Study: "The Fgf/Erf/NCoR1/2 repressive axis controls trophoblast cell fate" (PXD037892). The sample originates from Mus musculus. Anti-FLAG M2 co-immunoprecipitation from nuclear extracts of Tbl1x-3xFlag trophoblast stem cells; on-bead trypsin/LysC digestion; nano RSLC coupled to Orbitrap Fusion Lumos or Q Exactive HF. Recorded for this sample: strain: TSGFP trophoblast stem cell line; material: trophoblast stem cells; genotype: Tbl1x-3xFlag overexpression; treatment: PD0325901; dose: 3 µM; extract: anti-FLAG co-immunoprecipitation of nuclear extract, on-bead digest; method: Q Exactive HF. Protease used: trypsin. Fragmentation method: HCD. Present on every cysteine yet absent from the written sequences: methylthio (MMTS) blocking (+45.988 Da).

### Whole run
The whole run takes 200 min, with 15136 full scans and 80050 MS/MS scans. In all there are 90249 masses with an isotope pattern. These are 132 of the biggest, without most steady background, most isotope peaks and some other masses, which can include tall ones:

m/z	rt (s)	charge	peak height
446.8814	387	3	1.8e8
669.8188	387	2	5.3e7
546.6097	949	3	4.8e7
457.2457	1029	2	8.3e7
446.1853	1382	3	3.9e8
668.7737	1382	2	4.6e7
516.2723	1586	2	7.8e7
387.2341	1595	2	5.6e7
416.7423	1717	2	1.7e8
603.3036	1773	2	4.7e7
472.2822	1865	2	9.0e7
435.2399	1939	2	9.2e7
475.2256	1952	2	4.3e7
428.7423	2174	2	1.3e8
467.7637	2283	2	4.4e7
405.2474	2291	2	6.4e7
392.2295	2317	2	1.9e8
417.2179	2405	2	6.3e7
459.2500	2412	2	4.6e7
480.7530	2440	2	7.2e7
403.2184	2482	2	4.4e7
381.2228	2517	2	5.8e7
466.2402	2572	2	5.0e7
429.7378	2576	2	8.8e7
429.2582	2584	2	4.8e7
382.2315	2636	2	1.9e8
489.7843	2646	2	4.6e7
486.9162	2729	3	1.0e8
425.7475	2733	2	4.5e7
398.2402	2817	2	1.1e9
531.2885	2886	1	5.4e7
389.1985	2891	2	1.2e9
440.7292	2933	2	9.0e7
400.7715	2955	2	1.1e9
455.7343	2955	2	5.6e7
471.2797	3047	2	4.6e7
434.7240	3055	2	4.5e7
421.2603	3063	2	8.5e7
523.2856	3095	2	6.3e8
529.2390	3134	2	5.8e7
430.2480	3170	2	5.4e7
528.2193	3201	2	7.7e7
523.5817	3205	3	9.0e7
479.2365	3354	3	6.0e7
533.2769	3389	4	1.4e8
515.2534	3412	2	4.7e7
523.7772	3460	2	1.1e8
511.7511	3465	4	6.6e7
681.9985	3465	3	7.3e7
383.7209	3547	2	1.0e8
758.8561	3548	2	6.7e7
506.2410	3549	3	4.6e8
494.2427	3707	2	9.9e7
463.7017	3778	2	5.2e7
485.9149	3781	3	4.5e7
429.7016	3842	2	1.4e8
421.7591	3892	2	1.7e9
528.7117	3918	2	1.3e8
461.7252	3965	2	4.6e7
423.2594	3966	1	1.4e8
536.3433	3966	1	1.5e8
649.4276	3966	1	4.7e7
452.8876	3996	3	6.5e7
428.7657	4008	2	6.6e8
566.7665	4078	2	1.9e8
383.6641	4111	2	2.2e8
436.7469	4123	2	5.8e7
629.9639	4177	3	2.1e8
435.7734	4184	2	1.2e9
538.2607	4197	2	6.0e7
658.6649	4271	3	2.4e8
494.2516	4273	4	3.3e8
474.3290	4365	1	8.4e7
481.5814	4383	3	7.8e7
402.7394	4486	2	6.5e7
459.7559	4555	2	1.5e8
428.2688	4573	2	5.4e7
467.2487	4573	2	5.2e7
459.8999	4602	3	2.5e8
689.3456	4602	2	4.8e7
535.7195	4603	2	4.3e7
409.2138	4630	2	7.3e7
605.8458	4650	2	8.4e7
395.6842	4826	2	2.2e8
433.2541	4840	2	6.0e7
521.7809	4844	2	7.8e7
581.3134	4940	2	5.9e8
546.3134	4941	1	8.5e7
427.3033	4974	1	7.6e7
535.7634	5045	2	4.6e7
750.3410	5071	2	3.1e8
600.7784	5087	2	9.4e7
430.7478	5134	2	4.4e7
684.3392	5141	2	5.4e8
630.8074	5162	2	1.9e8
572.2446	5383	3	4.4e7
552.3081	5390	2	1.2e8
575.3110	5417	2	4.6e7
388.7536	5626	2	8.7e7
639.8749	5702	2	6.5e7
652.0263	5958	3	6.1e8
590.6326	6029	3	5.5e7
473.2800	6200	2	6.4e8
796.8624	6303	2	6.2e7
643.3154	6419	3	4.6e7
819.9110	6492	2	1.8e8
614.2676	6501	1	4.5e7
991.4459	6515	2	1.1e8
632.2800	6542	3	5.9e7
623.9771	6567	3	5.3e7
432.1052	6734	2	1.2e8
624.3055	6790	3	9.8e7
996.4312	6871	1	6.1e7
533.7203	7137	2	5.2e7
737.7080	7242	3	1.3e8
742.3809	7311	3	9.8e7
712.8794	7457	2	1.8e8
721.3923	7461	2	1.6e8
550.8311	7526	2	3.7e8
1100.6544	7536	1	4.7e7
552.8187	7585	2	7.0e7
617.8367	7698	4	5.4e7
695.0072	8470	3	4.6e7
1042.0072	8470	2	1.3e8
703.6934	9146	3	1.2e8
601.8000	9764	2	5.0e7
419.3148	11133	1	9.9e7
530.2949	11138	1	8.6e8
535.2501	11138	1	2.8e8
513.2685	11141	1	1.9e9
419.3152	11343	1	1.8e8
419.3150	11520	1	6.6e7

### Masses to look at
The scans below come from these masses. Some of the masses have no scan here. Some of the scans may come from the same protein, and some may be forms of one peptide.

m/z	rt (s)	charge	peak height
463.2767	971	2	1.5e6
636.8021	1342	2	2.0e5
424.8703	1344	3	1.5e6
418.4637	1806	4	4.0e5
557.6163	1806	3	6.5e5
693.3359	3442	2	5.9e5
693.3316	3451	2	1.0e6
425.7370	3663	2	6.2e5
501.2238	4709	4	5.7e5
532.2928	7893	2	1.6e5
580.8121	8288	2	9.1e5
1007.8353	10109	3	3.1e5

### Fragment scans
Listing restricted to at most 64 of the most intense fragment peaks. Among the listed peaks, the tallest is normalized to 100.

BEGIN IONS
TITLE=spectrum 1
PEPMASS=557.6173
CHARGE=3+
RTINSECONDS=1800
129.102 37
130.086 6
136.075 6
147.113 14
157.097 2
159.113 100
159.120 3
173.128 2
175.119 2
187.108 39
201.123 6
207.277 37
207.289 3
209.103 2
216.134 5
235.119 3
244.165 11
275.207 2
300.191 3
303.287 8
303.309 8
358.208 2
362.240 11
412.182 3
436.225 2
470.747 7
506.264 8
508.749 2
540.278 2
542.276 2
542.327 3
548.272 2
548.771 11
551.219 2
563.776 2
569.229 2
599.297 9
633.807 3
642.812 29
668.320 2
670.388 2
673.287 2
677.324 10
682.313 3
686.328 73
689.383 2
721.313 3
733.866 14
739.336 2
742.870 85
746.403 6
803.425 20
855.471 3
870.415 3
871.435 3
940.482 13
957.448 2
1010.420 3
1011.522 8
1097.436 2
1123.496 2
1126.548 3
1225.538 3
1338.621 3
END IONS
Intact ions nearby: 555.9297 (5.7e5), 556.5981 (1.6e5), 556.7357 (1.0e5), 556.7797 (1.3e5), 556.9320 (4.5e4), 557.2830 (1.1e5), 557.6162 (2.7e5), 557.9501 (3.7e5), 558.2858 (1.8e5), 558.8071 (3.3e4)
First choice: SVISSADAHGGPTESKK (very high)
Interpreted peaks: y1 at 147.113 | y2 at 275.207 | y3 at 362.240 | y6 at 689.383 | y7 at 746.403 | y8 at 803.425 | y9 at 940.482 | y9^2 at 470.747 | y10 at 1011.522 | y10^2 at 506.264 | y11 at 1126.548 | y11^2 at 563.776 | y12^2 at 599.297 | y13^2 at 642.812 | y14^2 at 686.328 | y15^2 at 742.870 | b2 at 187.108 | b3 at 300.191 | y1-18 at 129.102 | y1-17 at 130.086 | y13-18^2 at 633.807 | y14-18^2 at 677.324 | y15-18^2 at 733.866 | a2 at 159.113 | internal IS-28 at 173.128 | internal IS at 201.123 | internal AH at 209.103 | internal SK at 216.134

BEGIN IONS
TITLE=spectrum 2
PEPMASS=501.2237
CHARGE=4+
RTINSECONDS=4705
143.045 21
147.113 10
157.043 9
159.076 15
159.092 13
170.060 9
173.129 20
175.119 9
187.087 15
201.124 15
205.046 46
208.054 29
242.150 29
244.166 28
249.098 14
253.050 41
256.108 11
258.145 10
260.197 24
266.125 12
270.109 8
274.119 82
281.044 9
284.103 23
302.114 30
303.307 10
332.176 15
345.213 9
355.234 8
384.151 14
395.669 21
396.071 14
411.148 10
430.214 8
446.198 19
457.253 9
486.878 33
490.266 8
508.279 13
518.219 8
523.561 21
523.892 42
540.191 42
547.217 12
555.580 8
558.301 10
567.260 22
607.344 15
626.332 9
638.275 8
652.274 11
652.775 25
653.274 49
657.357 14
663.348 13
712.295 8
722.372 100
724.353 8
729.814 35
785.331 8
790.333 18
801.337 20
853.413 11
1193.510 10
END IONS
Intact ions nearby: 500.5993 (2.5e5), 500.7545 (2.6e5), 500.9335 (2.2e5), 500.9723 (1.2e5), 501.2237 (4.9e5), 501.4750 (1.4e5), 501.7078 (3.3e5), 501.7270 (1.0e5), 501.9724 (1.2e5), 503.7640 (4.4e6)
First choice: DWIQHQNTSTHIESCR at M+1 (very high)
Interpreted peaks: y1 at 175.119 | y3 at 411.148 | y4 at 540.191 | y5 at 653.274 | y6 at 790.333 | y6^2 at 395.669 | y7^2 at 446.198 | y10 at 1193.510 | y12^2 at 729.814 | y12^3 at 486.878 | y14^3 at 567.260 | b2 at 302.114 | y11-18^2 at 652.274 | y11-17^2 at 652.775 | y13-17^2 at 785.331 | b2-18 at 284.103 | a2 at 274.119 | immonium W at 159.092

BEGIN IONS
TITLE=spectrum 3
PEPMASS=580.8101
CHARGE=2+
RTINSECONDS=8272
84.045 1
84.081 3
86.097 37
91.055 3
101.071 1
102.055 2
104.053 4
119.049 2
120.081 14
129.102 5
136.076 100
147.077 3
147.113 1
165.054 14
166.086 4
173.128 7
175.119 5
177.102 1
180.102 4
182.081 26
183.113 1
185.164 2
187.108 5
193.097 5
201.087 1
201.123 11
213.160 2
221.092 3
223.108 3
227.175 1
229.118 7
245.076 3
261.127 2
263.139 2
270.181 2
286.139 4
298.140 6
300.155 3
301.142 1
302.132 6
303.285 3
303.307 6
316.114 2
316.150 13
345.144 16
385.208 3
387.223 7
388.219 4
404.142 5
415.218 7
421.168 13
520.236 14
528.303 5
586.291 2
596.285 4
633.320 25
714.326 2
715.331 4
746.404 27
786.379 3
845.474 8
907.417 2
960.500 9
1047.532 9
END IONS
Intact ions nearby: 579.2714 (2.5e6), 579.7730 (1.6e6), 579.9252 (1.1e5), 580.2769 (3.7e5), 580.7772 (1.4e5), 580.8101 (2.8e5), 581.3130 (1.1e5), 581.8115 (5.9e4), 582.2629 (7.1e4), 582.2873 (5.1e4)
First choice: ISDVLLVPCR (very high)
Interpreted peaks: y1 at 175.119 | y3 at 421.168 | y4 at 520.236 | y5 at 633.320 | y6 at 746.404 | y7 at 845.474 | y8 at 960.500 | y9 at 1047.532 | b2 at 201.123 | b3 at 316.150 | b4 at 415.218 | b5 at 528.303 | y3-17 at 404.142 | b2-18 at 183.113 | b3-18 at 298.140 | a2 at 173.128 | a4 at 387.223 | internal VL-28 at 185.164 | internal VL at 213.160 | internal LL at 227.175 | internal SDV at 302.132 | immonium L/I at 86.097

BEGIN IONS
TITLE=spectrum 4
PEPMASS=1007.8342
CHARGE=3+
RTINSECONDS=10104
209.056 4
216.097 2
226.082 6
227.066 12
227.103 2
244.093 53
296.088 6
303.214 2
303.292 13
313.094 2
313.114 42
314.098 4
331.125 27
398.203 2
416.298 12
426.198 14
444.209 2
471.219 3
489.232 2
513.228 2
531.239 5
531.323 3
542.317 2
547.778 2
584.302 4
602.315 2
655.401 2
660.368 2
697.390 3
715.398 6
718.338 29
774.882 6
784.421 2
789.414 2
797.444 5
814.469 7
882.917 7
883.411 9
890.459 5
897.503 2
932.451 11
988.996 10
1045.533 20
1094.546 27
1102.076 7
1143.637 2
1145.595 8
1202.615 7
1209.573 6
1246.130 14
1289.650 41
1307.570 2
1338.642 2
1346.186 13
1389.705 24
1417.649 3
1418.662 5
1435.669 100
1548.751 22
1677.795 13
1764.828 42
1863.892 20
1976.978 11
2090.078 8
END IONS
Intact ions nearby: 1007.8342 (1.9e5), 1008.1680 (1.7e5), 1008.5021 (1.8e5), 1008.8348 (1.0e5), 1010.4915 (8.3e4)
First choice: DQSLSSNSILLVSELPEDGFTEEDIRK (very high)
Interpreted peaks: y2 at 303.214 | y3 at 416.298 | y4 at 531.323 | y5 at 660.368 | y6 at 789.414 | y7 at 890.459 | y9 at 1094.546 | y9^2 at 547.778 | y10 at 1209.573 | y12 at 1435.669 | y12^2 at 718.338 | y13 at 1548.751 | y13^2 at 774.882 | y14 at 1677.795 | y15 at 1764.828 | y15^2 at 882.917 | y16 at 1863.892 | y16^2 at 932.451 | y17 at 1976.978 | y17^2 at 988.996 | y18 at 2090.078 | y19^2 at 1102.076 | y20^2 at 1145.595 | y21^2 at 1202.615 | y22^2 at 1246.130 | y23^2 at 1289.650 | y24^2 at 1346.186 | y25^2 at 1389.705 | b2 at 244.093 | b3 at 331.125 | b4 at 444.209 | b5 at 531.239 | y12-18 at 1417.649 | b2-18 at 226.082 | b2-17 at 227.066 | b3-18 at 313.114 | b3-17 at 314.098 | b4-18 at 426.198 | b5-18 at 513.228 | a2 at 216.097 | internal PE at 227.103

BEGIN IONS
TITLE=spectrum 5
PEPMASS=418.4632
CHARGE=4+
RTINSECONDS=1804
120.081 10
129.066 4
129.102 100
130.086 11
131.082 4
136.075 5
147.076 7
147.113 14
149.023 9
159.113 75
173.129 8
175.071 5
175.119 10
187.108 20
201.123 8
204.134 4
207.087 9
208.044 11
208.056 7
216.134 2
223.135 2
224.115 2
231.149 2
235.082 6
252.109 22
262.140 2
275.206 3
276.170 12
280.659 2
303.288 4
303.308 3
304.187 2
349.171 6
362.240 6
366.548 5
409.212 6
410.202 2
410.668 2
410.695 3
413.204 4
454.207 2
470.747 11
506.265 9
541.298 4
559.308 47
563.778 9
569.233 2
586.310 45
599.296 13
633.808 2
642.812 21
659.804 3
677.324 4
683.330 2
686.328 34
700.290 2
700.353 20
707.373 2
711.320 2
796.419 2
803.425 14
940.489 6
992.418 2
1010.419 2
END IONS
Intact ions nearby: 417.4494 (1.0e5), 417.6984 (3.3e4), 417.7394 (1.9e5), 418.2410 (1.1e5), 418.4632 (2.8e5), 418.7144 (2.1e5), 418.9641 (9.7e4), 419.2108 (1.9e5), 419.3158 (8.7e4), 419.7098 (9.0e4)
Same neutral mass as scan 1, in a different charge state and at about the same time. The peaks in common include that scan's y8, y9, y9^2, y10^2, y11^2, y12^2, y13^2 and y14^2.
First choice: SVISSADAHGGPTESKK (very high)
Interpreted peaks: y1 at 147.113 | y2 at 275.206 | y3 at 362.240 | y8 at 803.425 | y9 at 940.489 | y9^2 at 470.747 | y10^2 at 506.265 | y11^2 at 563.778 | y12^2 at 599.296 | y13^2 at 642.812 | y14^2 at 686.328 | b2 at 187.108 | y1-18 at 129.102 | y1-17 at 130.086 | y13-18^2 at 633.808 | y14-18^2 at 677.324 | a2 at 159.113 | internal HGG at 252.109

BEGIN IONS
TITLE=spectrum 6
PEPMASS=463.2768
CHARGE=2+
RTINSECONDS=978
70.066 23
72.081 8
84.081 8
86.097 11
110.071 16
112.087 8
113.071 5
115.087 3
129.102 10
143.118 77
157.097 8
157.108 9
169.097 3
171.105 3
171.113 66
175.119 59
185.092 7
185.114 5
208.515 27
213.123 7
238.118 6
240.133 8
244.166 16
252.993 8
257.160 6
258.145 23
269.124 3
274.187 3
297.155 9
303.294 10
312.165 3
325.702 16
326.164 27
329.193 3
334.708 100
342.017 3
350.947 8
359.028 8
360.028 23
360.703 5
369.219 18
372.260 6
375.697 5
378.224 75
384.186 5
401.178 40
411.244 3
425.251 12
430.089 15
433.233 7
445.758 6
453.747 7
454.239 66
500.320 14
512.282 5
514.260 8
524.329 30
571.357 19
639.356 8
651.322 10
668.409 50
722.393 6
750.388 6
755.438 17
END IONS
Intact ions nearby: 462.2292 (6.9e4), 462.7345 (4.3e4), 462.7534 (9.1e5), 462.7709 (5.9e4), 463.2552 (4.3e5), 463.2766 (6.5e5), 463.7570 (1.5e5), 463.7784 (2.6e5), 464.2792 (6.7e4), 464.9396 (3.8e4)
First choice: GLSPAQKPK (very high)
Interpreted peaks: y2 at 244.166 | y3 at 372.260 | y4 at 500.320 | y5 at 571.357 | y6 at 668.409 | y6^2 at 334.708 | y7 at 755.438 | y7^2 at 378.224 | b2 at 171.113 | b3 at 258.145 | y1-18 at 129.102 | y7-18^2 at 369.219 | b3-18 at 240.133 | a2 at 143.118 | internal SP-28 at 157.097 | internal PA at 169.097 | internal SP at 185.092 | internal QK at 257.160 | internal PAQ at 297.155 | internal SPAQ at 384.186 | internal PAQK at 425.251 | immonium P at 70.066 | immonium K-17 at 84.081 | immonium L/I at 86.097
Probable second peptide in the scan: REDIHVR, 2+, precursor 462.75. Ions: y1 at 175.119 | y2 at 274.187 | b3 at 401.178 | y3 at 411.244 | b4 at 514.260 | y4 at 524.329 | y5 at 639.356 | b5 at 651.322 | b6 at 750.388

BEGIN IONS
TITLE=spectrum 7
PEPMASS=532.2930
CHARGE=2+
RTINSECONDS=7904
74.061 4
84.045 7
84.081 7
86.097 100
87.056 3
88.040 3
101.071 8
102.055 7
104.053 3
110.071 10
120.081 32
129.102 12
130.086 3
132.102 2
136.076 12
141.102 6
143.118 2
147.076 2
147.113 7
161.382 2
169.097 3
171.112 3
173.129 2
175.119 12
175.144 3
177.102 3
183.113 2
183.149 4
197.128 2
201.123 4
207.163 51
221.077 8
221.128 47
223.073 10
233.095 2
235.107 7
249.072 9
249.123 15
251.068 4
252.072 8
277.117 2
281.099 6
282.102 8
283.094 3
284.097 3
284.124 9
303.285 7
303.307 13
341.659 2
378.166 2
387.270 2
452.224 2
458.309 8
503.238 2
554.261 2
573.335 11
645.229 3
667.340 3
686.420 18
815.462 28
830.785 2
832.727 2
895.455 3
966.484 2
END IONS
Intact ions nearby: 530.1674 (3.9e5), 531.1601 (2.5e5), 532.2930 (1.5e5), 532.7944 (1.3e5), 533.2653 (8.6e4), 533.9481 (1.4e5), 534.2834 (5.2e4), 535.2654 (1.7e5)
First choice: TFELDAVLR (very high)
Interpreted peaks: y1 at 175.119 | y3 at 387.270 | y4 at 458.309 | y5 at 573.335 | y6 at 686.420 | y7 at 815.462 | b2 at 249.123 | b3 at 378.166 | a1 at 74.061 | a2 at 221.128 | internal AV-28 at 143.118 | internal AV at 171.112 | internal FE at 277.117 | immonium E-18 at 84.045 | immonium L/I at 86.097 | immonium D at 88.040 | immonium E at 102.055 | immonium F at 120.081

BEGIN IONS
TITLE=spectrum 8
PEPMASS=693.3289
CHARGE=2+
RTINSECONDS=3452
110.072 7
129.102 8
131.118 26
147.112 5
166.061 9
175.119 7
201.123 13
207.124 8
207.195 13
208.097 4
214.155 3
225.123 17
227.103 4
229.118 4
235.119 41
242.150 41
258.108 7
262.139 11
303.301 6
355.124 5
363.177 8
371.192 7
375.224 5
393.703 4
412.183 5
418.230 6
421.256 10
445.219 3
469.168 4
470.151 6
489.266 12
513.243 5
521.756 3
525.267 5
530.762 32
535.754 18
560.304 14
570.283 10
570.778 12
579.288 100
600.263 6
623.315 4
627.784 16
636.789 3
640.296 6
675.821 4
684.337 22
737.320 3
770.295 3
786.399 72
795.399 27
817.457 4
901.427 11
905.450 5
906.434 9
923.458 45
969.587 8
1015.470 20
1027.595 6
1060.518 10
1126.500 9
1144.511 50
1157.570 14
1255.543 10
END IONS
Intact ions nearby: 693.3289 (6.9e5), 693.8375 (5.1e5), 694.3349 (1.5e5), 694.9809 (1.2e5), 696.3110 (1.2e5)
First choice: IQENDPEANIDK (very high)
Interpreted peaks: y1 at 147.112 | y2 at 262.139 | y3 at 375.224 | y4 at 489.266 | y5 at 560.304 | y7 at 786.399 | y7^2 at 393.703 | y8 at 901.427 | y9 at 1015.470 | y10 at 1144.511 | y11^2 at 636.789 | b2 at 242.150 | b3 at 371.192 | b5 at 600.263 | y1-18 at 129.102 | y10-18 at 1126.500 | y11-17 at 1255.543 | y11-18^2 at 627.784 | b2-17 at 225.123 | a2 at 214.155 | internal PEAN at 412.183 | internal PEANI at 525.267 | internal PEANID at 640.296

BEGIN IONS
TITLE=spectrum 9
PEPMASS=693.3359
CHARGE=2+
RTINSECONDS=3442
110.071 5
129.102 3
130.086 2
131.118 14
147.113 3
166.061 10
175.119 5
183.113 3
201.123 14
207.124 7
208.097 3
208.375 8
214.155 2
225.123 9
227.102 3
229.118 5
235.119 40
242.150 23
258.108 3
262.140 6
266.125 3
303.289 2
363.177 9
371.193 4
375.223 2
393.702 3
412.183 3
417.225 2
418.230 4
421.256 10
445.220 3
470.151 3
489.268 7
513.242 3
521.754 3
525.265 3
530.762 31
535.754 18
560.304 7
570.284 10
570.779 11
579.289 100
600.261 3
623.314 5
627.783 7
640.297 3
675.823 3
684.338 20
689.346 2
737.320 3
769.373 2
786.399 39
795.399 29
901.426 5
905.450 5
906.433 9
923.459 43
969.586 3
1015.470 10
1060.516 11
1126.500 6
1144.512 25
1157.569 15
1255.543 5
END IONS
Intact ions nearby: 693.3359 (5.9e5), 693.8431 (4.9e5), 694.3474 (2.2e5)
Same precursor as scan 8 and at about the same time. Shared peaks include that scan's y3, y4, y5, y7, y7^2, y8, y9 and y10.
First choice: IQENDPEANIDK (high)
Interpreted peaks: y1 at 147.113 | y2 at 262.140 | y3 at 375.223 | y4 at 489.268 | y5 at 560.304 | y6 at 689.346 | y7 at 786.399 | y7^2 at 393.702 | y8 at 901.426 | y9 at 1015.470 | y10 at 1144.512 | b2 at 242.150 | b3 at 371.193 | b5 at 600.261 | y1-18 at 129.102 | y1-17 at 130.086 | y7-17 at 769.373 | y10-18 at 1126.500 | y11-17 at 1255.543 | y11-18^2 at 627.783 | b2-17 at 225.123 | a2 at 214.155 | internal PEAN at 412.183 | internal PEANI at 525.265 | internal PEANID at 640.297

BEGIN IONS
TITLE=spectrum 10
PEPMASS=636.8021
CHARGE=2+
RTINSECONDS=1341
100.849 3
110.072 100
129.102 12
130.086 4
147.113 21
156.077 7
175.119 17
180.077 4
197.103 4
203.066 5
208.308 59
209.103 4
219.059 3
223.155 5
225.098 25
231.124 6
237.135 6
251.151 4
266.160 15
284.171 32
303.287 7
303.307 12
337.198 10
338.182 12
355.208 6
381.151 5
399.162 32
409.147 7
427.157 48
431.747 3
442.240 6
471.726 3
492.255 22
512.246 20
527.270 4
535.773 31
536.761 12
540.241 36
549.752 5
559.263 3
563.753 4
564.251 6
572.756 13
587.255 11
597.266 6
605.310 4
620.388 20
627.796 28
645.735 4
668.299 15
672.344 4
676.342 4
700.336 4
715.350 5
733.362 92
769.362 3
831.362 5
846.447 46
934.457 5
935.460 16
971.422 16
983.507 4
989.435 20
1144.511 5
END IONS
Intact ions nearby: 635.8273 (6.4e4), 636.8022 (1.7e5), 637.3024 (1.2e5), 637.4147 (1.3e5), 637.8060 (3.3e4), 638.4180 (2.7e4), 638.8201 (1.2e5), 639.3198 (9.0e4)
First choice: SDSHLGAYSAHK (very high)
Interpreted peaks: y1 at 147.113 | y2 at 284.171 | y3 at 355.208 | y4 at 442.240 | y6 at 676.342 | y7 at 733.362 | y8 at 846.447 | y9 at 983.507 | y9^2 at 492.255 | y10^2 at 535.773 | b2 at 203.066 | b4 at 427.157 | b5 at 540.241 | b6 at 597.266 | b7 at 668.299 | b8 at 831.362 | b10 at 989.435 | b11^2 at 563.753 | y1-18 at 129.102 | y1-17 at 130.086 | y2-18 at 266.160 | y3-18 at 337.198 | y3-17 at 338.182 | y7-18 at 715.350 | b4-18 at 409.147 | b10-18 at 971.422 | a4 at 399.162 | a5 at 512.246 | prec-18^2 at 627.796 | internal SH-28 at 197.103 | internal AH at 209.103 | internal HL-28 at 223.155 | internal SH at 225.098 | internal HL at 251.151 | immonium H at 110.072

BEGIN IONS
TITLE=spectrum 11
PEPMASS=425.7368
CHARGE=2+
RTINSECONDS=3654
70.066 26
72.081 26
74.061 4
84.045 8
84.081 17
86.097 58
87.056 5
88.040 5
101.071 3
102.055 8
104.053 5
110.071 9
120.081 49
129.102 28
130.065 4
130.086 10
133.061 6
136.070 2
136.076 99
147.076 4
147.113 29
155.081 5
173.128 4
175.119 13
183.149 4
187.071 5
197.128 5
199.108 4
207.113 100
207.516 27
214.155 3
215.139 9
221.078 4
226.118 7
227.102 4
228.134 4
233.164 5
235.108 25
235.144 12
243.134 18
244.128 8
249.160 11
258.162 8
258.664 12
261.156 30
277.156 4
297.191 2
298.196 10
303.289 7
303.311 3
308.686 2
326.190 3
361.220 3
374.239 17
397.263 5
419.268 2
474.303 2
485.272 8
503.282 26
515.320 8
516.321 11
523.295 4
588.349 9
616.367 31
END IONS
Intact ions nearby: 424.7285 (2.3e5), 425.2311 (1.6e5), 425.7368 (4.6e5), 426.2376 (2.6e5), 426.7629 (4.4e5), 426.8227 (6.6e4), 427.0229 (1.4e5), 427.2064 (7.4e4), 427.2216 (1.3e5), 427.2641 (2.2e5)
First choice: AYIEINK (low); AYLEINK (low)
The sequence fits with Ile and with Leu.
Interpreted peaks for the first candidate: y1 at 147.113 | y2 at 261.156 | y3 at 374.239 | y4 at 503.282 | y5 at 616.367 | y5^2 at 308.686 | b2 at 235.108 | y1-18 at 129.102 | y1-17 at 130.086 | y2-17 at 244.128 | y4-18 at 485.272 | a2 at 207.113 | internal IE-28 at 215.139 | internal IN at 228.134 | internal IE at 243.134 | internal YI-28 at 249.160 | internal YI at 277.156 | immonium E-18 at 84.045 | immonium K-17 at 84.081 | immonium L/I at 86.097 | immonium N at 87.056 | immonium E at 102.055 | immonium Y at 136.076

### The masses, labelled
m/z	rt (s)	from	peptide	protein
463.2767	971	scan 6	GLSPAQKPK	Znf638
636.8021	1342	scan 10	SDSHLGAYSAHK	Znf638
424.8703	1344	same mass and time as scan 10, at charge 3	SDSHLGAYSAHK	Znf638
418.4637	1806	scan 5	SVISSADAHGGPTESKK	Znf638
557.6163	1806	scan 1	SVISSADAHGGPTESKK	Znf638
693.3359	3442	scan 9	IQENDPEANIDK	Znf638
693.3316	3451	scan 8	IQENDPEANIDK	Znf638
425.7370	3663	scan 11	AYIEINK (I or L uncertain)	Znf638 (or a close relative)
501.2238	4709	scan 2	DWIQHQNTSTHIESCR at M+1	Znf638
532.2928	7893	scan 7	TFELDAVLR	Znf638
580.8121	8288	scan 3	ISDVLLVPCR	Znf638
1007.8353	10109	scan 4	DQSLSSNSILLVSELPEDGFTEEDIRK	Znf638

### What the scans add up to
- Scans 1, 2, 3, 4, 5, 6, 7, 8, 9, 10 and 11: 9 peptides of Zinc finger protein 638 (Znf638, Q61464). These scans cover residues 336-344, 353-369, 438-453, 604-612, 629-640, 669-695, 703-712, 941-947 and 991-1002 of its 1960 residues. 1 of the peptides could also come from a close relative.